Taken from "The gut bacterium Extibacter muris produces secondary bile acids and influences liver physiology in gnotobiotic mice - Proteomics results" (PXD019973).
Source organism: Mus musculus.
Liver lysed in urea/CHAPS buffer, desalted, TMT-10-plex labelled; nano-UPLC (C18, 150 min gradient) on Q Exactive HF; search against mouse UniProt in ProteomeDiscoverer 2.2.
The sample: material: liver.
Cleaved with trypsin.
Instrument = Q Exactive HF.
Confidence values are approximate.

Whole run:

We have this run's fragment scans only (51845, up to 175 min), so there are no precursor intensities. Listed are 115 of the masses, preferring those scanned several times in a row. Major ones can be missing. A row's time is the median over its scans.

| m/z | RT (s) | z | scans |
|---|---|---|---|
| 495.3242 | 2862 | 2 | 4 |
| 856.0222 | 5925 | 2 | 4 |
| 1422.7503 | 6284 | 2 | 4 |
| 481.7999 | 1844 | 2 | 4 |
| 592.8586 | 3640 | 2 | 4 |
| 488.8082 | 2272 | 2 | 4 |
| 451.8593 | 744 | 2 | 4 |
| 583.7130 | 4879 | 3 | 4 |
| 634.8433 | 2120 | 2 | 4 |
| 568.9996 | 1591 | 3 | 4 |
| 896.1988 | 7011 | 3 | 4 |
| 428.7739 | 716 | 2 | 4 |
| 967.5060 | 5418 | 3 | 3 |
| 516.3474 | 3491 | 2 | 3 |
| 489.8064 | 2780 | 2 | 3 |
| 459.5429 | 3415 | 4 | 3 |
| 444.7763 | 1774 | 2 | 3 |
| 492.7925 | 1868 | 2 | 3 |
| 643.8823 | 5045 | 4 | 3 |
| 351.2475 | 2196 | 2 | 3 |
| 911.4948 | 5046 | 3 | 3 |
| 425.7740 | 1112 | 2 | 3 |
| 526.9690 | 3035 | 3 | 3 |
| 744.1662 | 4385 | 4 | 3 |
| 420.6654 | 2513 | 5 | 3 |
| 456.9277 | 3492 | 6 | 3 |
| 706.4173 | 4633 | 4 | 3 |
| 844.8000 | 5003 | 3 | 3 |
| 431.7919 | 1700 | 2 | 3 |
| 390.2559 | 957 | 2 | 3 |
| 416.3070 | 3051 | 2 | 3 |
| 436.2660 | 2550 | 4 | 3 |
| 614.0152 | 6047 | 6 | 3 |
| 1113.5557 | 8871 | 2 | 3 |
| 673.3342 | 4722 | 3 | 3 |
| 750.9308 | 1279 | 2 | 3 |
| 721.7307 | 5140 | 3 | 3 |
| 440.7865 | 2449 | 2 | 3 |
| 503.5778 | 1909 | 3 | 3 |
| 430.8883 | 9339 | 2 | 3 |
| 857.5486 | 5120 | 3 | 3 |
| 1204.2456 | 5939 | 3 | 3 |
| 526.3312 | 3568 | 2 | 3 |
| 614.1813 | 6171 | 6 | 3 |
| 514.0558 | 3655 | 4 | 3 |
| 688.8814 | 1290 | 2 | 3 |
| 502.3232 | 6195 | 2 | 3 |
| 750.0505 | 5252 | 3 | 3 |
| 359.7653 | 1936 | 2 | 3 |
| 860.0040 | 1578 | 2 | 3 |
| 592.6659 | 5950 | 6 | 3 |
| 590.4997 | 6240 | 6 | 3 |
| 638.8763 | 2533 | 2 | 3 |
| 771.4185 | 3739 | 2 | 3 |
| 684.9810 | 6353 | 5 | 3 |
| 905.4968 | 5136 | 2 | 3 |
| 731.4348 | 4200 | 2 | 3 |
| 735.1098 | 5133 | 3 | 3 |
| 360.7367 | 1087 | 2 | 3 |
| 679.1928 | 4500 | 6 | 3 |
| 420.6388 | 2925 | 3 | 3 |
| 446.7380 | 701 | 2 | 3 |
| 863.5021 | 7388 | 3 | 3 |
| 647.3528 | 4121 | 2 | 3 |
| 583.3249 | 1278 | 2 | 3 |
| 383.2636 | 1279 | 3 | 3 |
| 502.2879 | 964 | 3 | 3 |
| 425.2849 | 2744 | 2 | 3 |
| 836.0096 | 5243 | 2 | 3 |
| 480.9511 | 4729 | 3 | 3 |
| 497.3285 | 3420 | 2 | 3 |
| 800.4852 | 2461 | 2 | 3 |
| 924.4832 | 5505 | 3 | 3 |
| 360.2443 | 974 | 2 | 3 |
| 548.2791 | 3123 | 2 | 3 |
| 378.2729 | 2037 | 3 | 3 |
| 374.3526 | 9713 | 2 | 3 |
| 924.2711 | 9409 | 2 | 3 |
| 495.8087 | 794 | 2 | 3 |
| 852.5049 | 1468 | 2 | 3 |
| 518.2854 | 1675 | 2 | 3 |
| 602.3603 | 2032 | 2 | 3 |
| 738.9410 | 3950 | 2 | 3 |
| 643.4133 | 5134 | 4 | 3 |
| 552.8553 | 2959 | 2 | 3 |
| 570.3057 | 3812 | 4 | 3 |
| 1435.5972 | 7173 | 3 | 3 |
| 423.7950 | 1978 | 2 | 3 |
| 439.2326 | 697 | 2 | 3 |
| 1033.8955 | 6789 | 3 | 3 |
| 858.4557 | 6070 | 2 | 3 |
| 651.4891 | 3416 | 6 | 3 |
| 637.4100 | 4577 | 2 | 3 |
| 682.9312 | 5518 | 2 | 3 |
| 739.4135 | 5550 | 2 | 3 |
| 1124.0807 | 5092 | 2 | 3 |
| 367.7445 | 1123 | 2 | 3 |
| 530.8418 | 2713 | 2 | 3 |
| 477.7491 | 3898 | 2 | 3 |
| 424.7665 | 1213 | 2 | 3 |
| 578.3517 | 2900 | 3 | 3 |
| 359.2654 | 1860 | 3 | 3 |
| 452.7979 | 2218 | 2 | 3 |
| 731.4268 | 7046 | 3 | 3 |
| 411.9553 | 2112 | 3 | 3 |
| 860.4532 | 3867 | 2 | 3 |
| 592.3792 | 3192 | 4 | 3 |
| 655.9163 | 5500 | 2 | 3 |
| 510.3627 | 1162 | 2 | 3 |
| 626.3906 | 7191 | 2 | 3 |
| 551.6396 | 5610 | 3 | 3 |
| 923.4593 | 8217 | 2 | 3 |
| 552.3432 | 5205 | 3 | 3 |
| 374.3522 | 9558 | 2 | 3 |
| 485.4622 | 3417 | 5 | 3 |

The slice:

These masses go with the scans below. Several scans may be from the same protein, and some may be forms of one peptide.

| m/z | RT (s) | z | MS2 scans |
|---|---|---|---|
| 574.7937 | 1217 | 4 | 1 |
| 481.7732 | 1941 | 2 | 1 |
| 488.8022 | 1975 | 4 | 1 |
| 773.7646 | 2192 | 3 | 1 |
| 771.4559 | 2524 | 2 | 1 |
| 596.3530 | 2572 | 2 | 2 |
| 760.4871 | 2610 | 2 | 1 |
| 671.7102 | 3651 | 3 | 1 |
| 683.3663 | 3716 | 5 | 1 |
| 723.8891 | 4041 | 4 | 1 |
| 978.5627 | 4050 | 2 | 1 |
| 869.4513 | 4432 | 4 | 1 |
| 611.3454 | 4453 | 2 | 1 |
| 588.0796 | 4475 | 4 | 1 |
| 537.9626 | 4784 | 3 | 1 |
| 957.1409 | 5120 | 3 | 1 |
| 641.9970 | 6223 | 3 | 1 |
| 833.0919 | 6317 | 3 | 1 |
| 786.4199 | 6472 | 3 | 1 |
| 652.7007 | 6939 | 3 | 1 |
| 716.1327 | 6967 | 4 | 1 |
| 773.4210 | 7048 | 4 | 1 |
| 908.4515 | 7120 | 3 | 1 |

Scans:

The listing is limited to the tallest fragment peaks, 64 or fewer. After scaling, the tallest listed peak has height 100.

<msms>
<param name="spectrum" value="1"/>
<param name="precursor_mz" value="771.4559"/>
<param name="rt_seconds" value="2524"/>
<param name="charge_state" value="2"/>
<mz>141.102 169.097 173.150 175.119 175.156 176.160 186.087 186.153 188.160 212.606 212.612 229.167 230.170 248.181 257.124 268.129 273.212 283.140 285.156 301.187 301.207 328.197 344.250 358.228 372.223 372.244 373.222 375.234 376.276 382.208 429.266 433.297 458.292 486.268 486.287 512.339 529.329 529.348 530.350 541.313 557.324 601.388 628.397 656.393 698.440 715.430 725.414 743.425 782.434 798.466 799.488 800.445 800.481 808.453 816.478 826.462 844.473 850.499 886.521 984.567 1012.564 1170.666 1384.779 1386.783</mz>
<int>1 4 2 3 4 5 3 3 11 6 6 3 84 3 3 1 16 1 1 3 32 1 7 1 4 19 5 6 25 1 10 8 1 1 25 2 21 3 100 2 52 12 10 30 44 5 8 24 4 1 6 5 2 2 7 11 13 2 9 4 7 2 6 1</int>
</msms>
Best hit: (+229.16)-AAGGAVSTPAPGK(+229.16)
Reliability: 99%
From: Nucleolar and coiled-body phosphoprotein 1 (Nolc1, E9Q5C9)
Peak identities: 530.350 (y(3)), 230.170 (tag ion), 557.324 (b(5)), 698.440 (y(5)), 301.207 (b(1)), 656.393 (b(6)), 486.287 (b(4)), 376.276 (y(1)), 743.425 (b(7)), 529.329 (a(5)), 372.244 (b(2)), 273.212 (a(1)), 844.473 (b(8)), 601.388 (y(4)), 826.462 (b(8)-H2O), 628.397 (a(6)), 429.266 (b(3)), 886.521 (y(7)), 433.297 (y(2)), 725.414 (b(7)-H2O), 816.478 (a(8)), 1012.564 (b(10)), 344.250 (a(2)), 799.488 (y(6)), 715.430 (a(7)), 984.567 (a(10)), 169.097 (PA internal), 257.124 (AGGA internal), 186.087 (AGG internal), 512.339 (y(3)-H2O), 1170.666 (y(11)), 458.292 (a(4)), 141.102 (PA-CO internal), 285.156 (GGAV internal)

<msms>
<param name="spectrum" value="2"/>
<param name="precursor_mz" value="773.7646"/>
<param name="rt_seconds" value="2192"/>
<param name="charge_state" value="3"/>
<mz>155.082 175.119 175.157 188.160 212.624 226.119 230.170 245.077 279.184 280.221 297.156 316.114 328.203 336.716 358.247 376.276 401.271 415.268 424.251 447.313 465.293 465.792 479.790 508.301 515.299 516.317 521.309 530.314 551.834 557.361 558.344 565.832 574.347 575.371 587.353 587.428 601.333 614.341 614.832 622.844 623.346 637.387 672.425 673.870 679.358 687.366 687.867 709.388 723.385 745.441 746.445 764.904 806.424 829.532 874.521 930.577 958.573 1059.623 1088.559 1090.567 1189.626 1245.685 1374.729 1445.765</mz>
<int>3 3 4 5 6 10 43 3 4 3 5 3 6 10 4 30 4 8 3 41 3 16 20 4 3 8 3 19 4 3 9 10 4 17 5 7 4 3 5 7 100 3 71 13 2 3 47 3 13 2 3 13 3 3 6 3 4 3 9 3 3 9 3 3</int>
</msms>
Best hit: (+229.16)-K(+229.16)QNETADEATTPQAK(+229.16)
Reliability: 99%
From: Nucleolar and coiled-body phosphoprotein 1 (Nolc1, E9Q5C9)
Peak identities: 623.346 (b(7) 2+), 672.425 (y(4)), 687.867 (b(8) 2+), 230.170 (tag ion), 447.313 (y(2)), 376.276 (y(1)), 479.790 (b(4) 2+), 530.314 (b(5) 2+), 575.371 (y(3)), 764.904 (b(10)-H2O 2+), 723.385 (b(9) 2+), 226.119 (PQ internal), 565.832 (b(6) 2+), 336.716 (y(4) 2+), 558.344 (y(3)-NH3), 1245.685 (b(7)), 415.268 (b(3) 2+), 587.428 (b(1)), 874.521 (y(6)), 328.203 (y(4)-NH3 2+), 297.156 (PQA internal), 614.832 (b(7)-NH3 2+), 958.573 (b(4)), 358.247 (b(2) 2+), 829.532 (b(3)), 614.341 (b(7)-H2O 2+), 1059.623 (b(5)), 316.114 (ADE internal), 1374.729 (b(8)), 245.077 (DE internal), 521.309 (b(5)-H2O 2+), 930.577 (a(4)), 1189.626 (y(9)), 1445.765 (b(9)), 557.361 (y(3)-H2O), 679.358 (b(8)-NH3 2+)

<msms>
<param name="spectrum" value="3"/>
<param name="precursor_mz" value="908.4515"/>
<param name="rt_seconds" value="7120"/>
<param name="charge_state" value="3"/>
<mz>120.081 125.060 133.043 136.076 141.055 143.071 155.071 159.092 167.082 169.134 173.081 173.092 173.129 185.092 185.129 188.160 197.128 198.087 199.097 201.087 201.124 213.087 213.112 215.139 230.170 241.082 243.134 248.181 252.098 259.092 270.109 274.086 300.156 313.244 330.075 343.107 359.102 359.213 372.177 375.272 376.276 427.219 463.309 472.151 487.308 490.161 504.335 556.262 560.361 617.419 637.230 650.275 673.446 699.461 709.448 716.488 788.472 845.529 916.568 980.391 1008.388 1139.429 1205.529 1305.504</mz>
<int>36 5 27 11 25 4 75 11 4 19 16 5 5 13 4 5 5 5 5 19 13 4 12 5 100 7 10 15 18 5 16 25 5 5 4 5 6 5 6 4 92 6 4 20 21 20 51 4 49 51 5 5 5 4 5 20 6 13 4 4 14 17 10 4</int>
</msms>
Best hit: (+42.01)-AC(+57.02)SEFSFHMPSLEELAEVLQK(+229.16)
Reliability: 99%
From: Ester hydrolase C11orf54 homolog (Q91V76)
Peak identities: 230.170 (tag ion), 376.276 (y(1)), 617.419 (y(3)), 504.335 (y(2)), 120.081 (imm(F)), 133.043 (imm(C(cam))), 274.086 (b(2)), 487.308 (y(2)-NH3), 472.151 (b(4)-H2O), 490.161 (b(4)), 716.488 (y(4)), 201.087 (AE internal), 1139.429 (b(9)), 1008.388 (b(8)), 201.124 (SL internal), 845.529 (y(5)), 185.092 (PS internal), 243.134 (LE internal), 241.082 (EE-H2O internal), 372.177 (LEE internal), 427.219 (PSLE internal), 637.230 (b(5)), 215.139 (LE-CO internal), 300.156 (AEV internal), 259.092 (EE internal), 343.107 (b(3)-H2O), 173.092 (AE-CO internal), 173.129 (SL-CO internal), 556.262 (PSLEE internal), 167.082 (PS-H2O internal), 1305.504 (b(11)-H2O), 185.129 (LA internal), 916.568 (y(6)), 699.461 (y(4)-NH3), 980.391 (a(8))

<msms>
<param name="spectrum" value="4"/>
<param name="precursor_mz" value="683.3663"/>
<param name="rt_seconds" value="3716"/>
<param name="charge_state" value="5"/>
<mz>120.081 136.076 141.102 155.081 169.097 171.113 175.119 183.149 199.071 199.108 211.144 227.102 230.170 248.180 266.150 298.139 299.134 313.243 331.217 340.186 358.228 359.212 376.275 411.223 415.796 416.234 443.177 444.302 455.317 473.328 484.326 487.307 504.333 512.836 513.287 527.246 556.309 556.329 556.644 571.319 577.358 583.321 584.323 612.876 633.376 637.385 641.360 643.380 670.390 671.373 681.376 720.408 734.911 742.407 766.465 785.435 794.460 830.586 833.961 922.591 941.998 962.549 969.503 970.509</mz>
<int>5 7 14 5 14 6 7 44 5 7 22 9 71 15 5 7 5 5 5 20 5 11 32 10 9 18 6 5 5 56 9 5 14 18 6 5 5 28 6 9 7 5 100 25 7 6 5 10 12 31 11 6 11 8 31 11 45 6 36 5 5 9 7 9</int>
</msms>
Best hit: (+229.16)-EGPAPIPAPLEATGSEPTEDAEGHK(+229.16)PK(+229.16)
Reliability: 90%
From: Na(+)/H(+) exchange regulatory cofactor NHE-RF3 (Pdzk1, Q9JIL4)
Peak identities: 584.323 (b(4)), 230.170 (tag ion), 473.328 (y(2)), 794.460 (b(6)), 183.149 (PI-CO internal), 833.961 (y(11) 2+), 376.275 (y(1)), 766.465 (a(6)), 556.329 (a(4)), 612.876 (y(7) 2+), 211.144 (PI internal), 340.186 (PLE internal), 512.836 (y(5) 2+), 416.234 (b(2)), 169.097 (PA internal), 141.102 (PA-CO internal), 670.390 (y(8) 2+), 681.376 (b(5)), 785.435 (y(10) 2+), 734.911 (y(9) 2+), 359.212 (b(1)), 411.223 (APLE internal), 970.509 (y(14) 2+), 962.549 (b(8)), 227.102 (EP internal), 415.796 (y(3) 2+), 484.326 (y(4) 2+), 577.358 (y(6) 2+), 199.108 (PT internal), 556.644 (y(11) 3+ isotope), 513.287 (b(3)), 443.177 (PTED internal), 830.586 (y(3)), 171.113 (PT-CO internal), 331.217 (a(1)), 155.081 (GP internal), 556.309 (y(11) 3+), 455.317 (y(2)-H2O), 941.998 (y(13) 2+), 266.150 (PAP internal)

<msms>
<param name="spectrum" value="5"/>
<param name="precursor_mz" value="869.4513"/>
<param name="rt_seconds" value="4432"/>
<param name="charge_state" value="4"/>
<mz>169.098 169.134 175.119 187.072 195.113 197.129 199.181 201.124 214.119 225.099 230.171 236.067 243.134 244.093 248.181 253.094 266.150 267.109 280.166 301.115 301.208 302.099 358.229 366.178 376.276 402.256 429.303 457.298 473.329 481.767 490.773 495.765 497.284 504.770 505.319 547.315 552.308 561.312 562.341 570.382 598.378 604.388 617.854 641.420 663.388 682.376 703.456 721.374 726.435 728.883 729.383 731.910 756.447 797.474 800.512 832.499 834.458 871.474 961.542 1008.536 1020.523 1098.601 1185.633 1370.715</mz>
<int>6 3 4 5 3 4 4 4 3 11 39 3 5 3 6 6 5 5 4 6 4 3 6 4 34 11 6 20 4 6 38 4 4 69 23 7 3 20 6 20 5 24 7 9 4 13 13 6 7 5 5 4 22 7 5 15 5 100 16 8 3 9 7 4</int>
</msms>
Best hit: (+229.16)-AGVLADDHLIEVNGENVENASHEEVVEK(+229.16)
Reliability: 99%
From: Na(+)/H(+) exchange regulatory cofactor NHE-RF3 (Pdzk1, Q9JIL4)
Peak identities: 871.474 (b(7)), 504.770 (b(8) 2+), 230.171 (tag ion), 376.276 (y(1)), 604.388 (y(3)), 505.319 (y(2)), 756.447 (b(6)), 561.312 (b(9) 2+), 570.382 (b(4)), 457.298 (b(3)), 961.542 (y(6)), 832.499 (y(5)), 703.456 (y(4)), 682.376 (b(11) 2+), 225.099 (SH internal), 1098.601 (y(7)), 641.420 (b(5)), 1008.536 (b(8)), 617.854 (b(10) 2+), 1185.633 (y(8)), 301.115 (NGE internal), 358.229 (b(2)), 429.303 (a(3)), 253.094 (DH internal), 267.109 (HE internal), 187.072 (AD internal), 243.134 (IE internal), 301.208 (b(1)), 495.765 (b(8)-H2O 2+), 366.178 (DHL internal), 731.910 (b(12) 2+), 1370.715 (y(10)), 552.308 (b(9)-H2O 2+), 214.119 (VN internal), 302.099 (ADD internal), 244.093 (EN internal)
Likely also present: (+229.16)-TAPVQAPPAPVTVTETPEPAMPSGVYRPPGAR (4+, m/z 868.46): 175.119 (y(1)), 402.256 (b(2)), 497.284 (y(5)), 598.378 (b(4)), 726.435 (b(5)), 797.474 (b(6))

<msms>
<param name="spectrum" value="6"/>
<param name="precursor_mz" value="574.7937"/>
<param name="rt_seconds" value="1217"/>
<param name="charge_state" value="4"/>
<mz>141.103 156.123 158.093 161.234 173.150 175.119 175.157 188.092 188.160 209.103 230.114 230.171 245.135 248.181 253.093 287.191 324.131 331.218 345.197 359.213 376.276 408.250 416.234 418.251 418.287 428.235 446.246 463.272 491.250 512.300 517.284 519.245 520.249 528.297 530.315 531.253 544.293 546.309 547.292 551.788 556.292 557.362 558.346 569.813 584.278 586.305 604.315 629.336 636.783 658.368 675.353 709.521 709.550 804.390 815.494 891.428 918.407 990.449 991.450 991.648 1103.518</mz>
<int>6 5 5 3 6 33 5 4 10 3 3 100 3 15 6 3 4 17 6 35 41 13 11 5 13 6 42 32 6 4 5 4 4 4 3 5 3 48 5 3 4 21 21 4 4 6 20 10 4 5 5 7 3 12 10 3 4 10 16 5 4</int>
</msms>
Best hit: (+229.16)-GETSAESEHDAHPAK(+229.16)DR isolated at M+1
Reliability: 99%
From: Na(+)/H(+) exchange regulatory cofactor NHE-RF3 (Pdzk1, Q9JIL4)
Peak identities: 230.171 (tag ion), 175.119 (y(1)), 604.315 (b(4)), 408.250 (y(5) 2+), 804.390 (b(6)), 416.234 (b(2)), 815.494 (y(5)), 629.336 (y(9)-H2O 2+), 586.305 (b(4)-H2O), 158.093 (y(1)-NH3), 517.284 (b(3)), 675.353 (b(5)), 569.813 (y(8) 2+), 324.131 (HDA internal), 512.300 (y(7) 2+), 636.783 (b(10) 2+), 891.428 (b(7)), 287.191 (b(1))

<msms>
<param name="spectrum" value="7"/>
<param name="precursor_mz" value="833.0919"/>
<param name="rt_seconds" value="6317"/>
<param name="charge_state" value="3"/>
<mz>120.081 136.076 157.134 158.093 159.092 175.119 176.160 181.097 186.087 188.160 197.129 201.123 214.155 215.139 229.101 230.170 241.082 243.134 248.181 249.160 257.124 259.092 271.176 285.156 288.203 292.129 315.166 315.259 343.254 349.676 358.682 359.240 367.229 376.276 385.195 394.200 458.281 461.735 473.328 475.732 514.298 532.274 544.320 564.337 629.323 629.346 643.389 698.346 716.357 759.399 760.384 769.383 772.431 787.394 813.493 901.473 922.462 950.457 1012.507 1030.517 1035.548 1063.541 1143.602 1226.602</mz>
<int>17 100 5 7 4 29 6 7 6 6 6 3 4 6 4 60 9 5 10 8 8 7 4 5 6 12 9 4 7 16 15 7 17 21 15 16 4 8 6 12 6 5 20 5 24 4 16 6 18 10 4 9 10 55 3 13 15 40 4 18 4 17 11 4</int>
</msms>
Best hit: (+229.16)-HFDSAYLYQIEEEVGQAIR
Reliability: 99%
From: 3-alpha-hydroxysteroid dehydrogenase type 1 (Akr1c14, Q91WT7)
Peak identities: 136.076 (imm(Y)), 230.170 (tag ion), 787.394 (b(5)), 950.457 (b(6)), 175.119 (y(1)), 629.323 (b(3)), 544.320 (y(5)), 716.357 (b(4)), 1030.517 (y(9)), 1063.541 (b(7)), 367.229 (b(1)), 120.081 (imm(F)), 643.389 (y(6)), 394.200 (b(5) 2+), 349.676 (b(4)-H2O 2+), 922.462 (a(6)), 385.195 (b(5)-H2O 2+), 358.682 (b(4) 2+), 901.473 (y(8)), 292.129 (YQ internal), 475.732 (b(6) 2+), 1143.602 (y(10)), 759.399 (a(5)), 772.431 (y(7)), 769.383 (b(5)-H2O), 241.082 (EE-H2O internal), 315.166 (b(3) 2+), 257.124 (GQA internal), 359.240 (y(3)), 259.092 (EE internal), 158.093 (y(1)-NH3), 698.346 (b(4)-H2O), 514.298 (b(2)), 186.087 (GQ internal), 288.203 (y(2)), 215.139 (IE-CO internal), 243.134 (IE internal), 285.156 (VGQ internal), 532.274 (b(7) 2+), 1035.548 (a(7)), 1226.602 (b(8)), 1012.507 (y(9)-H2O), 271.176 (y(2)-NH3)

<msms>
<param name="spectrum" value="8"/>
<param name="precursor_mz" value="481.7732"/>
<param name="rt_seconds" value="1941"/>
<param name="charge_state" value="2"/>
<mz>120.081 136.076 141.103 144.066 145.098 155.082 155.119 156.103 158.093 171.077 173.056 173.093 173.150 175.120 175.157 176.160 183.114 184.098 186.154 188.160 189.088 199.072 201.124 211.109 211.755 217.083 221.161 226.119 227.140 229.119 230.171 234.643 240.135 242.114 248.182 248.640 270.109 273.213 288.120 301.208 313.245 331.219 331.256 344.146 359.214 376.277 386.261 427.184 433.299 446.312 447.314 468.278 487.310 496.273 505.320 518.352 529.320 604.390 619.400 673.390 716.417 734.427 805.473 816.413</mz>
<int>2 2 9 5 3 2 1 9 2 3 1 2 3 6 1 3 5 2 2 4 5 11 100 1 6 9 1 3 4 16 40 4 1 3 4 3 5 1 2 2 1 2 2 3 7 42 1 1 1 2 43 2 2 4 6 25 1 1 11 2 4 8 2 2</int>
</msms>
Best hit: DIDTAAK(+229.16)
Reliability: 98%
From: ATP synthase F(0) complex subunit C1, mitochondrial (Atp5mc1, Q9CR84) (or a close relative)
Peak identities: 201.124 (a(2)), 447.314 (y(2)), 376.277 (y(1)), 230.171 (tag ion), 518.352 (y(3)), 229.119 (b(2)), 199.072 (DT-H2O internal), 619.400 (y(4)), 217.083 (DT internal), 734.427 (y(5)), 189.088 (DT-CO internal), 270.109 (DTA-H2O internal), 716.417 (y(5)-H2O), 344.146 (b(3)), 145.098 (TA-CO internal), 173.093 (TA internal), 288.120 (DTA internal), 155.082 (TA-H2O internal), 427.184 (b(4)-H2O), 211.109 (b(2)-H2O)

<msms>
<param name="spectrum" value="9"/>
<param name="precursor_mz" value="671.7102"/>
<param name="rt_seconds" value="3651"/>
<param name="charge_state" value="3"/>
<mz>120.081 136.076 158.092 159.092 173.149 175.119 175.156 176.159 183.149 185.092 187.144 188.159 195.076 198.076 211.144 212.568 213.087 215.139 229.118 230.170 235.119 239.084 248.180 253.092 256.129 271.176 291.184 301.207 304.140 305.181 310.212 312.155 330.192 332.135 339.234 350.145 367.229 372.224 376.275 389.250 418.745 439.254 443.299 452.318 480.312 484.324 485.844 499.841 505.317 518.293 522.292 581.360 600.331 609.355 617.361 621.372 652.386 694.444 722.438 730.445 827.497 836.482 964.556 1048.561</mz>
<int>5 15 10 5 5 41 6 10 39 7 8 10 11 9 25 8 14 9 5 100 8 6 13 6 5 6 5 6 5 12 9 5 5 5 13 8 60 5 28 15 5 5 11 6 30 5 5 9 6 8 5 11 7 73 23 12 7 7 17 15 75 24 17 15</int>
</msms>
Best hit: unknown

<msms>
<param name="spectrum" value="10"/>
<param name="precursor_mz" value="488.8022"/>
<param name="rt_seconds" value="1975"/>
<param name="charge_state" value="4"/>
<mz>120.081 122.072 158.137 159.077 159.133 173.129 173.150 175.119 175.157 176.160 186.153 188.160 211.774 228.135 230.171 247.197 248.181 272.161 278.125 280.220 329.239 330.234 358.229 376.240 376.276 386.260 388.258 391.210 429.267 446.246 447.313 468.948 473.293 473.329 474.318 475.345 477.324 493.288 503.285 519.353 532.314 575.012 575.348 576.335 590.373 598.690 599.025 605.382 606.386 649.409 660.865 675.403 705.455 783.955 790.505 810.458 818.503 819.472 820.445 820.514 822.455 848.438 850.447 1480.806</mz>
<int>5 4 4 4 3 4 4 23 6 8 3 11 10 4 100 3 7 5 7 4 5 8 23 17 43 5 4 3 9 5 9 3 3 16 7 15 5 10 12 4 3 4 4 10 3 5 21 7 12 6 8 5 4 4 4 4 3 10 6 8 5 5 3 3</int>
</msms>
Best hit: (+229.16)-K(+229.16)SESDK(+229.16)DVK(+229.16)
Reliability: 99%
From: Serine and arginine-rich splicing factor 11 (Srsf11, E9Q6E5)
Peak identities: 230.171 (tag ion), 376.276 (y(1)), 475.345 (y(2)), 503.285 (b(5) 2+), 493.288 (b(7) 3+), 474.318 (y(4) 2+), 575.348 (y(6) 2+), 590.373 (y(3))

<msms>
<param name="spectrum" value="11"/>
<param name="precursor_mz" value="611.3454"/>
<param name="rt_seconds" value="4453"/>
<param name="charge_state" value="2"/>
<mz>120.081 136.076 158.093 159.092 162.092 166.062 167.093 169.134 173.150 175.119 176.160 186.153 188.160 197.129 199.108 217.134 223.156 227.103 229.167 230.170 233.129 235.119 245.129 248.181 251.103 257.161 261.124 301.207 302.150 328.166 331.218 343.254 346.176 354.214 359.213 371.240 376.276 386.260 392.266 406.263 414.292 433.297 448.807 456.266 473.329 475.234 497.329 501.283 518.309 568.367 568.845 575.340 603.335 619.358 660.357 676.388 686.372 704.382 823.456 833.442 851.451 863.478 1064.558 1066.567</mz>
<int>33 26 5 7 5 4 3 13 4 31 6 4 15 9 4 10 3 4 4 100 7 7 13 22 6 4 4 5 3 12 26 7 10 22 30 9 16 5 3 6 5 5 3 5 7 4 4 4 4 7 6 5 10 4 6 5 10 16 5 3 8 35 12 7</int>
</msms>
Best hit: (+229.16)-EPFTFPVR
Reliability: 99%
From: Ester hydrolase C11orf54 homolog (Q91V76)
Peak identities: 230.170 (tag ion), 863.478 (y(7)), 120.081 (imm(F)), 175.119 (y(1)), 359.213 (b(1)), 331.218 (a(1)), 354.214 (y(3)-NH3), 704.382 (b(4)), 328.166 (PFT-H2O internal), 346.176 (PFT internal), 603.335 (b(3)), 686.372 (b(4)-H2O), 371.240 (y(3)), 851.451 (b(5)), 158.093 (y(1)-NH3), 823.456 (a(5)), 456.266 (b(2)), 575.340 (a(3)), 676.388 (a(4)), 518.309 (y(4)), 619.358 (y(5)), 501.283 (y(4)-NH3), 257.161 (y(2)-NH3), 833.442 (b(5)-H2O)

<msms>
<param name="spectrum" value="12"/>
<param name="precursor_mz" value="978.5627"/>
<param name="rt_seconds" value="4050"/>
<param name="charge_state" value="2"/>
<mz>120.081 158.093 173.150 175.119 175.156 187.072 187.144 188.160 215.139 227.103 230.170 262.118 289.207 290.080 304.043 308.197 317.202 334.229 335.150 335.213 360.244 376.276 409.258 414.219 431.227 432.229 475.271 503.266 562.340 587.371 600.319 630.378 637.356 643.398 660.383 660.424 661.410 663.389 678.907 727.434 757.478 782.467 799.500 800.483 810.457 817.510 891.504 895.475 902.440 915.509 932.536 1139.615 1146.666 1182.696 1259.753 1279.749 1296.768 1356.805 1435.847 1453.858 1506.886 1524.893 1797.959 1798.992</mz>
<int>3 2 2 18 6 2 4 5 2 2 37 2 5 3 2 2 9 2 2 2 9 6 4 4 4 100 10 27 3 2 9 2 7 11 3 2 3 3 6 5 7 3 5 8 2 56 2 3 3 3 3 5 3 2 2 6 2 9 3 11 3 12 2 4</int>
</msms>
Best hit: (+229.16)-SDAPPLTLDGIK(+229.16)DR
Reliability: 99%
From: Acyl carrier protein, mitochondrial (Ndufab1, Q9CR21)
Peak identities: 432.229 (b(2)), 817.510 (y(5)), 230.170 (tag ion), 503.266 (b(3)), 175.119 (y(1)), 1524.893 (y(12)), 1453.858 (y(11)), 643.398 (DGIK(+229.16) internal), 475.271 (a(3)), 1356.805 (y(10)), 317.202 (b(1)), 600.319 (b(4)), 800.483 (y(5)-NH3), 637.356 (PPLTLD internal), 678.907 (y(10) 2+), 727.434 (y(11) 2+), 1139.615 (b(9)), 799.500 (y(5)-H2O), 289.207 (a(1)), 187.144 (LT-CO internal), 414.219 (b(2)-H2O), 1435.847 (y(11)-H2O), 915.509 (y(6)-NH3), 932.536 (y(6)), 782.467 (a(6)), 1146.666 (y(8)), 1506.886 (y(12)-H2O), 810.457 (b(6)), 630.378 (y(9) 2+), 891.504 (b(13) 2+), 187.072 (DA internal), 158.093 (y(1)-NH3), 1259.753 (y(9)), 308.197 (PPL internal), 215.139 (LT internal)

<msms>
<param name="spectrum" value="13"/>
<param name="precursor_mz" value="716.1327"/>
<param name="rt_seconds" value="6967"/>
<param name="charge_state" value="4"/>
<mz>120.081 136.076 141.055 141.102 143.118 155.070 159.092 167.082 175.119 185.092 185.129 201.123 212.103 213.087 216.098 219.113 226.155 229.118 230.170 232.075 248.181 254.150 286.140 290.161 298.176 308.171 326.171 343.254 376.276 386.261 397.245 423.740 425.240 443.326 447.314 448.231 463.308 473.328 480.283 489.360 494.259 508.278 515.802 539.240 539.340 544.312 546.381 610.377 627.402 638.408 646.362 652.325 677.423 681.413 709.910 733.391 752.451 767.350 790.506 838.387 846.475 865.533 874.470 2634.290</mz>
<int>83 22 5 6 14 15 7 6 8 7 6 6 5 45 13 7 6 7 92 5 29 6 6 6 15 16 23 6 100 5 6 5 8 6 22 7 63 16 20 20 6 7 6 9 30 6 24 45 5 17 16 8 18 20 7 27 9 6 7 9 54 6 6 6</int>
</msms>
Best hit: GIHC(+57.02)AIDASQTPDIVFASILAAFSK(+229.16)
Reliability: 90%
From: Adenylate kinase 2, mitochondrial (Ak2, Q9WTP6)
Peak identities: 376.276 (y(1)), 230.170 (tag ion), 120.081 (imm(F)), 463.308 (y(2)), 610.377 (y(3)), 326.171 (PDI internal), 681.413 (y(4)), 308.171 (b(3)), 143.118 (a(2)), 539.240 (b(5)), 752.451 (y(5)), 838.387 (b(8)), 425.240 (PDIV internal), 652.325 (b(6)), 767.350 (b(7)), 290.161 (b(3)-H2O), 865.533 (y(6))

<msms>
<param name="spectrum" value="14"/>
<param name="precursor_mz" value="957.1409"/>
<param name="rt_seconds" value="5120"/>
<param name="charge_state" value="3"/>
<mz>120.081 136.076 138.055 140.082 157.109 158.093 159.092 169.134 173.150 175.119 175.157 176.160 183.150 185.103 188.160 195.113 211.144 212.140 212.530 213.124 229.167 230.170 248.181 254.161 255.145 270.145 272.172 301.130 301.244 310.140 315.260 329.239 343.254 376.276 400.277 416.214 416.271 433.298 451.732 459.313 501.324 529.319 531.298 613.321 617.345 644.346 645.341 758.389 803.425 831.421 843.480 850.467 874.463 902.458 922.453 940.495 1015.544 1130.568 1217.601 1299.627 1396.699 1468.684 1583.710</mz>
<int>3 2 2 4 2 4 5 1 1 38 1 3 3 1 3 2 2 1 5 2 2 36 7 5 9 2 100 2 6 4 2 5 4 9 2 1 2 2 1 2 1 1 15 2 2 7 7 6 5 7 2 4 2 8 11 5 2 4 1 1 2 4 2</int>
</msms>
Best hit: (+229.16)-VSDNWAIDSSAVSDWNVGRPPDPR
Reliability: 90%
From: Low molecular weight phosphotyrosine protein phosphatase (Acp1, Q561M1)
Peak identities: 272.172 (y(2)), 175.119 (y(1)), 230.170 (tag ion), 531.298 (b(3)), 255.145 (y(2)-NH3), 902.458 (b(6)), 831.421 (b(5)), 645.341 (b(4)), 301.244 (a(1)), 254.161 (y(2)-H2O), 159.092 (imm(W)), 329.239 (b(1)), 803.425 (a(5)), 1130.568 (b(8)), 310.140 (PPD internal), 158.093 (y(1)-NH3), 1015.544 (b(7)), 416.271 (b(2)), 195.113 (PP internal), 157.109 (y(1)-H2O), 617.345 (a(4)), 874.463 (a(6)), 301.130 (NW internal), 1299.627 (b(22) 2+), 1217.601 (b(9))

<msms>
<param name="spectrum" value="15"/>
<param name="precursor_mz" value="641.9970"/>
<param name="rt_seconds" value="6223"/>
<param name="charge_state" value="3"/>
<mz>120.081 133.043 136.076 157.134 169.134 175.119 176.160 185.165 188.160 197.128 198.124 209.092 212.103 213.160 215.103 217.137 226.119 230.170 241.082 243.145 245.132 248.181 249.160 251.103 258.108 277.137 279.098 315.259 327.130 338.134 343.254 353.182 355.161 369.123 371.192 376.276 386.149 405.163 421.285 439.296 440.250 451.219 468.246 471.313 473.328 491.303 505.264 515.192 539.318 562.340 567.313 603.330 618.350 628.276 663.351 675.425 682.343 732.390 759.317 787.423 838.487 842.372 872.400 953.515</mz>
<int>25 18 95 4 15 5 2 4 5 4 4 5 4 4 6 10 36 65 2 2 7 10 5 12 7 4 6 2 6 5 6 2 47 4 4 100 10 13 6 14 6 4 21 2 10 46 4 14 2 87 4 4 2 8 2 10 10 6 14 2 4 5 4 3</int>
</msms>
Best hit: LMC(+57.02)PQEIVDYIADK(+229.16)
Reliability: 99%
From: Acyl carrier protein, mitochondrial (Ndufab1, Q9CR21)
Peak identities: 376.276 (y(1)), 136.076 (imm(Y)), 562.340 (y(3)), 230.170 (tag ion), 355.161 (PQE internal), 491.303 (y(2)), 226.119 (PQ internal), 468.246 (PQEI internal), 133.043 (imm(C(cam))), 759.317 (b(6)), 515.192 (C(+57.02)PQE internal), 405.163 (b(3)), 251.103 (DY-CO internal), 386.149 (C(+57.02)PQ internal), 675.425 (y(4)), 682.343 (PQEIVD internal), 217.137 (a(2)), 258.108 (QE internal), 245.132 (b(2)), 215.103 (VD internal), 279.098 (DY internal), 567.313 (PQEIV internal), 371.192 (QEI internal), 838.487 (y(5)), 185.165 (IV-CO internal), 872.400 (b(7)), 198.124 (PQ-CO internal), 213.160 (IV internal), 953.515 (y(6)), 353.182 (QEI-H2O internal)

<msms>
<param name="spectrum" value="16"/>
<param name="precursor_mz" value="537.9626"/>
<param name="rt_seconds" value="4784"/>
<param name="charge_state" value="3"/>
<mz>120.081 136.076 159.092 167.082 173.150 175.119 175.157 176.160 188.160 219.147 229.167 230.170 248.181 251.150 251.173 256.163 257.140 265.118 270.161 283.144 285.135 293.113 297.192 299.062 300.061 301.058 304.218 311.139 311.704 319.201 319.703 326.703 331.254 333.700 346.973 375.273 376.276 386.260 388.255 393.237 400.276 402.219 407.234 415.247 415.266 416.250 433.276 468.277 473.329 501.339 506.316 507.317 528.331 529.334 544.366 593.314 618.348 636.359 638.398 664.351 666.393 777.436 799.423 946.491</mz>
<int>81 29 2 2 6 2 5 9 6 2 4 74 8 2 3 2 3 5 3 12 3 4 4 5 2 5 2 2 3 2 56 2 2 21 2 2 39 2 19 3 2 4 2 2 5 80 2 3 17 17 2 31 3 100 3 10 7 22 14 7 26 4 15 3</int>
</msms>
Best hit: (+229.16)-WLHFYEMK(+229.16)
Reliability: 99%
From: Ester hydrolase C11orf54 homolog (Q91V76)
Peak identities: 529.334 (b(2)), 120.081 (imm(F)), 416.250 (b(1)), 230.170 (tag ion), 376.276 (y(1)), 507.317 (y(2)), 136.076 (imm(Y)), 666.393 (b(3)), 636.359 (y(3)), 333.700 (b(3) 2+), 388.255 (a(1)), 501.339 (a(2)), 799.423 (y(4)), 638.398 (a(3)), 283.144 (FY-CO internal), 618.348 (y(3)-H2O), 265.118 (YE-CO internal), 293.113 (YE internal), 946.491 (y(5)), 257.140 (HF-CO internal), 285.135 (HF internal), 159.092 (imm(W)), 311.139 (FY internal), 251.150 (LH internal), 407.234 (b(4) 2+)

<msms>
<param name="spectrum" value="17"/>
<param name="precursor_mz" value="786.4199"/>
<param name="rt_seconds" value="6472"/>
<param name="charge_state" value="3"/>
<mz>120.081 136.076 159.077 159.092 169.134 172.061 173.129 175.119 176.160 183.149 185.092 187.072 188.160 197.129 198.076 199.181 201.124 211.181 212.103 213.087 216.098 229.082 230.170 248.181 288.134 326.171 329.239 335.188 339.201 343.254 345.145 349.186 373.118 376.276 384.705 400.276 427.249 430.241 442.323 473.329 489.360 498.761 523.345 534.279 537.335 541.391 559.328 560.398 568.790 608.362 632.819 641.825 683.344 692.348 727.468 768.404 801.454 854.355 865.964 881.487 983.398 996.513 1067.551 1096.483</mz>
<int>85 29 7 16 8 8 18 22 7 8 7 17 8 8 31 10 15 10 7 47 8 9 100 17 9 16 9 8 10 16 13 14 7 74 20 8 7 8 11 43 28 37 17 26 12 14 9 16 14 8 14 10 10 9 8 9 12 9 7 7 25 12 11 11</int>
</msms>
Best hit: (+229.16)-GIHC(+57.02)AIDASQTPDIVFASIL
Reliability: 80%
From: Adenylate kinase 2, mitochondrial (Ak2, Q9WTP6), if the peptide is right
Peak identities: 230.170 (tag ion), 120.081 (imm(F)), 498.761 (b(7) 2+), 534.279 (b(8) 2+), 384.705 (b(5) 2+), 326.171 (PDI internal), 568.790 (b(9)-H2O 2+), 632.819 (b(10)-H2O 2+), 349.186 (b(4) 2+), 537.335 (b(3)), 996.513 (b(7)), 1067.551 (b(8)), 683.344 (b(11)-H2O 2+), 641.825 (b(10) 2+), 768.404 (b(5)), 692.348 (b(11) 2+), 400.276 (b(2)), 881.487 (b(6))

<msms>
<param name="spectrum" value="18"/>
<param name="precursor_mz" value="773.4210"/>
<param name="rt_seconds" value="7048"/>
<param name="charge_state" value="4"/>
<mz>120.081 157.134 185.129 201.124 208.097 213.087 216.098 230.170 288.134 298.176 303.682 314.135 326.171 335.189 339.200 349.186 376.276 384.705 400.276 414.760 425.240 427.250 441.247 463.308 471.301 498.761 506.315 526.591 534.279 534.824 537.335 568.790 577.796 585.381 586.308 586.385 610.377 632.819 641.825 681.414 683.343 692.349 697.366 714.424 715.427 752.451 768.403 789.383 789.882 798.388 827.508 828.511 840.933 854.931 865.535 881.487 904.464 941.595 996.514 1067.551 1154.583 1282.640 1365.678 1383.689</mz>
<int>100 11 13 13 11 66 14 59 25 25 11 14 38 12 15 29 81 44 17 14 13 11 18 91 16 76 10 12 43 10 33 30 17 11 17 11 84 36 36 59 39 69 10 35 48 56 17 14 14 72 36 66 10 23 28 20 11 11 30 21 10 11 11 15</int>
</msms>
Compared with scan 13, this peptide measures about 229.15 Da heavier. Recurring here: that scan's y(1), y(2), y(3), y(4), y(5) and y(6). Shifted by that mass: scan 13's b(3) to 537.335, b(5) to 768.403, b(6) to 881.487, b(7) to 996.514, b(8) to 1067.551.
Best hit: (+229.16)-GIHC(+57.02)AIDASQTPDIVFASILAAFSK(+229.16)
Reliability: 99%
From: Adenylate kinase 2, mitochondrial (Ak2, Q9WTP6)
Peak identities: 120.081 (imm(F)), 463.308 (y(2)), 610.377 (y(3)), 376.276 (y(1)), 498.761 (b(7) 2+), 798.388 (b(13) 2+), 692.349 (b(11) 2+), 213.087 (PD internal), 681.414 (y(4)), 230.170 (tag ion), 752.451 (y(5)), 384.705 (b(5) 2+), 534.279 (b(8) 2+), 683.343 (b(11)-H2O 2+), 326.171 (PDI internal), 632.819 (b(10)-H2O 2+), 641.825 (b(10) 2+), 537.335 (b(3)), 996.514 (b(7)), 568.790 (b(9)-H2O 2+), 349.186 (b(4) 2+), 865.535 (y(6)), 854.931 (b(14) 2+), 1067.551 (b(8)), 881.487 (b(6)), 441.247 (b(6) 2+), 400.276 (b(2)), 577.796 (b(9) 2+), 768.403 (b(5)), 1383.689 (b(11)), 789.882 (b(13)-NH3 2+), 314.135 (TPD internal), 216.098 (SQ internal), 789.383 (b(13)-H2O 2+), 425.240 (PDIV internal), 201.124 (SI internal), 185.129 (AI internal), 1282.640 (b(10)), 904.464 (b(15) 2+), 157.134 (AI-CO internal), 1365.678 (b(11)-H2O), 1154.583 (b(9)), 697.366 (b(4))

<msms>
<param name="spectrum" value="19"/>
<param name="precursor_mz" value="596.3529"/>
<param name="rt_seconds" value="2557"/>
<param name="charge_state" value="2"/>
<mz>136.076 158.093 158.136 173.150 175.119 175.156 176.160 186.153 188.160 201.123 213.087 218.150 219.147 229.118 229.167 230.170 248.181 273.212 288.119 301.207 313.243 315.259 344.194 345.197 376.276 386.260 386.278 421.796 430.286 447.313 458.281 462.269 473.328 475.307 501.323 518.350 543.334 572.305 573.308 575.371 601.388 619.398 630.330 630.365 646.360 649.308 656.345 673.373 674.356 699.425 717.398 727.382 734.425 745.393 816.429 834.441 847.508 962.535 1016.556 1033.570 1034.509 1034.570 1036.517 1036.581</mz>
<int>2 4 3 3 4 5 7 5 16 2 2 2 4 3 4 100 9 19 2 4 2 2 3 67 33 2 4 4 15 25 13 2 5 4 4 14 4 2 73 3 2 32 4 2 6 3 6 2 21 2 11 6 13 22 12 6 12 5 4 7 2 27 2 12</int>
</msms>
Relative to scan 8, this peptide measures about 229.16 Da heavier. Recurring here: scan 8's y(1), y(2), y(3), y(4) and y(5). Shifted by that mass: that scan's b(2) to 458.281, b(3) to 573.308.
Best hit: (+229.16)-DIDTAAK(+229.16)
Reliability: 99%
From: ATP synthase F(0) complex subunit C1, mitochondrial (Atp5mc1, Q9CR84) (or a close relative)
Peak identities: 230.170 (tag ion), 573.308 (b(3)), 345.197 (b(1)), 376.276 (y(1)), 619.398 (y(4)), 447.313 (y(2)), 745.393 (b(5)), 674.356 (b(4)), 430.286 (a(2)), 518.350 (y(3)), 734.425 (y(5)), 458.281 (b(2)), 847.508 (y(6)), 816.429 (b(6)), 717.398 (y(5)-NH3), 727.382 (b(5)-H2O), 646.360 (a(4)), 656.345 (b(4)-H2O), 501.323 (y(3)-NH3), 229.118 (ID internal), 201.123 (ID-CO internal), 288.119 (DTA internal), 601.388 (y(4)-H2O)

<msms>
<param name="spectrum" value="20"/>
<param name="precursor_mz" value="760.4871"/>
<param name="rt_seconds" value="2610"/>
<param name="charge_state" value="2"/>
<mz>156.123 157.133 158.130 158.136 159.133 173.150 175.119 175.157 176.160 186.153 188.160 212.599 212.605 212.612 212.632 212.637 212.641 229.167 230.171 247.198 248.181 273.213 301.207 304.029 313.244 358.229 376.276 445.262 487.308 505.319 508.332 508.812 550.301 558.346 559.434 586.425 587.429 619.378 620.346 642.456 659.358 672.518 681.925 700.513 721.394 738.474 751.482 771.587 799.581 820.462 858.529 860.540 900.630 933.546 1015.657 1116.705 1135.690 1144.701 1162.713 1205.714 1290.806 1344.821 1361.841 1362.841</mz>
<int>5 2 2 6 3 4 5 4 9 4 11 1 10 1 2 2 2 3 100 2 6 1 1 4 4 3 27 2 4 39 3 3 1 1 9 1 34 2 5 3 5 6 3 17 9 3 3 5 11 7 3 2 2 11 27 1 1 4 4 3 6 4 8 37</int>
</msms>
Best hit: (+229.16)-K(+229.16)LVTDEK(+229.16)
Reliability: 99%
From: Low molecular weight phosphotyrosine protein phosphatase (Acp1, Q561M1)
Peak identities: 230.171 (tag ion), 505.319 (y(2)), 587.429 (b(1)), 376.276 (y(1)), 1015.657 (b(5)), 700.513 (b(2)), 933.546 (y(6)), 799.581 (b(3)), 721.394 (y(4)), 559.434 (a(1)), 820.462 (y(5)), 672.518 (a(2)), 620.346 (y(3)), 771.587 (a(3)), 487.308 (y(2)-H2O), 1144.701 (b(6)), 751.482 (p-H2O 2+), 508.332 (b(5) 2+), 900.630 (b(4)), 1116.705 (a(6))

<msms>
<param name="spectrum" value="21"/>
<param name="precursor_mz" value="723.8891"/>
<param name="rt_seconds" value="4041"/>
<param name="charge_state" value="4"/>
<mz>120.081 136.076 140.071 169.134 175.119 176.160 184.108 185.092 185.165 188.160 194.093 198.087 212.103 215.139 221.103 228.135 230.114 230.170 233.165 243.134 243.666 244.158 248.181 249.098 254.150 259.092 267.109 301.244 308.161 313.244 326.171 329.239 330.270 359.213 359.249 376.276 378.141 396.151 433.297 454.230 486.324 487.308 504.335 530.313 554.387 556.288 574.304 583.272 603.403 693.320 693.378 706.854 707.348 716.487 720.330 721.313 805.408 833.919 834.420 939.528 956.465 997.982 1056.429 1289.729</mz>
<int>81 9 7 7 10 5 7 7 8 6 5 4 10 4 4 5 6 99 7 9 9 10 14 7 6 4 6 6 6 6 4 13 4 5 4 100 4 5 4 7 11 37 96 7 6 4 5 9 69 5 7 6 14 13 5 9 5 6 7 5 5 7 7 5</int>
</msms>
Best hit: QTLEEHYGDK(+229.16)PVGMGGTFIVQK(+229.16)
Reliability: 60%
From: Ester hydrolase C11orf54 homolog (Q91V76), if the peptide is right
Peak identities: 376.276 (y(1)), 230.170 (tag ion), 504.335 (y(2)), 120.081 (imm(F)), 603.403 (y(3)), 487.308 (y(2)-NH3), 707.348 (b(10)-NH3 2+), 716.487 (y(4)), 486.324 (y(2)-H2O), 244.158 (y(2)-NH3 2+), 212.103 (b(2)-H2O), 136.076 (imm(Y)), 583.272 (b(5)-H2O), 721.313 (b(6)-NH3), 243.134 (LE internal), 1056.429 (b(9)-NH3), 530.313 (GDK(+229.16) internal), 454.230 (b(4)-H2O), 834.420 (b(13)-NH3 2+ isotope), 693.378 (YGDK(+229.16) internal), 249.098 (EH-H2O internal), 554.387 (K(+229.16)PV internal), 267.109 (EH internal), 230.114 (b(2)), 254.150 (PVG internal), 833.919 (b(13)-NH3 2+), 706.854 (b(10)-H2O 2+), 805.408 (b(12)-NH3 2+), 396.151 (EEH internal), 956.465 (b(16)-NH3 2+), 228.135 (VQ internal), 720.330 (b(6)-H2O), 326.171 (b(3)-NH3), 215.139 (TL internal), 359.249 (y(1)-NH3), 378.141 (EEH-H2O internal), 259.092 (EE internal)

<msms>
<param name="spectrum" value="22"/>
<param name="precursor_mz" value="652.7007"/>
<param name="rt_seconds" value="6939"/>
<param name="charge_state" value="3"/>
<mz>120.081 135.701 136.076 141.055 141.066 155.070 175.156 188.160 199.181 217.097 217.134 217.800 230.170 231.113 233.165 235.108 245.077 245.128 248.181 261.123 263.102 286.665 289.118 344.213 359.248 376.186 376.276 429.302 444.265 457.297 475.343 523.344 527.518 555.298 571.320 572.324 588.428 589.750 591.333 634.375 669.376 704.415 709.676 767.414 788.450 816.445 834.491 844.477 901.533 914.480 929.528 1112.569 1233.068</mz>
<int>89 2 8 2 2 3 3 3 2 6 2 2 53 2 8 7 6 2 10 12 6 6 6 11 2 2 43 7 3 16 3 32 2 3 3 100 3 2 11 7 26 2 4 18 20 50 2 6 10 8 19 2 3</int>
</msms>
Best hit: (+229.16)-NLDPFLLFDEFK(+229.16)
Reliability: 99%
From: Pirin (Pir, Q9D711)
Peak identities: 572.324 (b(3)), 120.081 (imm(F)), 230.170 (tag ion), 816.445 (b(5)), 376.276 (y(1)), 523.344 (y(2)), 669.376 (b(4)), 788.450 (a(5)), 929.528 (b(6)), 767.414 (y(4)), 457.297 (b(2)), 344.213 (b(1)), 901.533 (a(6)), 914.480 (y(5)), 429.302 (a(2)), 235.108 (FD-CO internal), 634.375 (y(3)-H2O), 263.102 (FD internal), 245.077 (DE internal), 555.298 (b(3)-NH3), 217.134 (PF-CO internal), 245.128 (PF internal), 359.248 (y(1)-NH3), 376.186 (LFD internal)

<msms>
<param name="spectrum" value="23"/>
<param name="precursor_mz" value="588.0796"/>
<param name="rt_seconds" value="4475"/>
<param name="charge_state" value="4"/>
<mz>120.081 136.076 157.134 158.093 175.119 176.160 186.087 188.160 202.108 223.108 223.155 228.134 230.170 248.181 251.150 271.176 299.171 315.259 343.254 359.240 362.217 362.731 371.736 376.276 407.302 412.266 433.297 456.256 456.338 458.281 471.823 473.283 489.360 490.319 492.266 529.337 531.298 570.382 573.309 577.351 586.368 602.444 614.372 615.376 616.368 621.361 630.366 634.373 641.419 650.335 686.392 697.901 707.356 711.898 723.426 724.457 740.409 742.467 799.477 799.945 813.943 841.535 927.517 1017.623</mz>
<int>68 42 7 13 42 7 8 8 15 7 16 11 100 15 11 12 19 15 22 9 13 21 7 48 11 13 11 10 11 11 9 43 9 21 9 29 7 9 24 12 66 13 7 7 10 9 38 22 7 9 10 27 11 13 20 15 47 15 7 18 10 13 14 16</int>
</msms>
Best hit: (+229.16)-LLK(+229.16)EDDSYGFHLNAIR
Reliability: 99%
From: Na(+)/H(+) exchange regulatory cofactor NHE-RF3 (Pdzk1, Q9JIL4)
Peak identities: 230.170 (tag ion), 120.081 (imm(F)), 586.368 (y(5)), 740.409 (b(9) 2+), 473.283 (y(4)), 136.076 (imm(Y)), 175.119 (y(1)), 630.366 (b(7) 2+), 529.337 (b(5) 2+), 343.254 (b(1)), 723.426 (y(6)), 299.171 (LNA internal), 223.155 (HL-CO internal), 315.259 (a(1)), 927.517 (y(8)), 711.898 (b(8) 2+), 158.093 (y(1)-NH3), 362.217 (y(6) 2+), 271.176 (y(2)-NH3), 251.150 (HL internal), 228.134 (LN internal), 407.302 (b(3) 2+), 456.338 (b(2)), 813.943 (b(10) 2+), 456.256 (y(4)-NH3), 359.240 (y(3)), 621.361 (b(7)-H2O 2+), 471.823 (b(4) 2+), 186.087 (NA internal)

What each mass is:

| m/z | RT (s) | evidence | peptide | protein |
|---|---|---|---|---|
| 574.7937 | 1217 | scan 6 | (+229.16)-GETSAESEHDAHPAK(+229.16)DR isolated at M+1 | Pdzk1 |
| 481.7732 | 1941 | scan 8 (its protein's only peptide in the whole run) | DIDTAAK(+229.16) | Atp5mc1 (or a close relative) (rests on one peptide) |
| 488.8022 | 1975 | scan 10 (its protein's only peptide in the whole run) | (+229.16)-K(+229.16)SESDK(+229.16)DVK(+229.16) | Srsf11 (rests on one peptide) |
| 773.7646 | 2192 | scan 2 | (+229.16)-K(+229.16)QNETADEATTPQAK(+229.16) | Nolc1 |
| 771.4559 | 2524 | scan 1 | (+229.16)-AAGGAVSTPAPGK(+229.16) | Nolc1 |
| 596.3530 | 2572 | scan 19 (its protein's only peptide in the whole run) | (+229.16)-DIDTAAK(+229.16) | Atp5mc1 (or a close relative) (rests on one peptide) |
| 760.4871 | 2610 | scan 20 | (+229.16)-K(+229.16)LVTDEK(+229.16) | Acp1 |
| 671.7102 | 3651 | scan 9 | unknown | - |
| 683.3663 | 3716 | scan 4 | (+229.16)-EGPAPIPAPLEATGSEPTEDAEGHK(+229.16)PK(+229.16) | Pdzk1 |
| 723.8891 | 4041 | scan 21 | QTLEEHYGDK(+229.16)PVGMGGTFIVQK(+229.16) (uncertain) | Ester hydrolase C11orf54 homolog (Q91V76), if the peptide is right |
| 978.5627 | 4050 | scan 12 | (+229.16)-SDAPPLTLDGIK(+229.16)DR | Ndufab1 |
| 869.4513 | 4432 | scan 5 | (+229.16)-AGVLADDHLIEVNGENVENASHEEVVEK(+229.16) | Pdzk1 |
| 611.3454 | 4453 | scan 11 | (+229.16)-EPFTFPVR | Ester hydrolase C11orf54 homolog (Q91V76) |
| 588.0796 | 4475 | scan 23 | (+229.16)-LLK(+229.16)EDDSYGFHLNAIR | Pdzk1 |
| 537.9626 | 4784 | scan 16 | (+229.16)-WLHFYEMK(+229.16) | Ester hydrolase C11orf54 homolog (Q91V76) |
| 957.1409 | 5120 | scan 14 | (+229.16)-VSDNWAIDSSAVSDWNVGRPPDPR | Acp1 |
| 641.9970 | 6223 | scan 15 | LMC(+57.02)PQEIVDYIADK(+229.16) | Ndufab1 |
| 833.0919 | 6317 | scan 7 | (+229.16)-HFDSAYLYQIEEEVGQAIR | Akr1c14 |
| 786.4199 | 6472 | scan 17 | (+229.16)-GIHC(+57.02)AIDASQTPDIVFASIL (uncertain) | Ak2, if the peptide is right |
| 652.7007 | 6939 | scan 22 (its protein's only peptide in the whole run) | (+229.16)-NLDPFLLFDEFK(+229.16) | Pir (rests on one peptide) |
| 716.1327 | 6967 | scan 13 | GIHC(+57.02)AIDASQTPDIVFASILAAFSK(+229.16) | Ak2 |
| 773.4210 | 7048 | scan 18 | (+229.16)-GIHC(+57.02)AIDASQTPDIVFASILAAFSK(+229.16) | Ak2 |
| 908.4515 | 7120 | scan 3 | (+42.01)-AC(+57.02)SEFSFHMPSLEELAEVLQK(+229.16) | Ester hydrolase C11orf54 homolog (Q91V76) |

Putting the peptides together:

- Scans 1 and 2: 2 peptides of Nucleolar and coiled-body phosphoprotein 1 (Nolc1, E9Q5C9). These scans cover residues 497-509 and 590-604 of its 702 residues.
- Scans 3, 11 and 16: 3 peptides of Ester hydrolase C11orf54 homolog (Q91V76). These scans cover residues 2-22, 44-51 and 237-244 of its 315 residues. Scan 21 may belong here too.
- Scans 4, 5, 6 and 23: 4 peptides of Na(+)/H(+) exchange regulatory cofactor NHE-RF3 (Pdzk1, Q9JIL4). These scans cover residues 172-199, 351-377, 381-396 and 486-502 of its 519 residues.
- Scans 12 and 15: 2 peptides of Acyl carrier protein, mitochondrial (Ndufab1, Q9CR21). These scans cover residues 69-82 and 138-151 of its 156 residues.
- Scans 14 and 20: 2 peptides of Low molecular weight phosphotyrosine protein phosphatase (Acp1, Q561M1). These scans cover residues 29-59 of its 158 residues.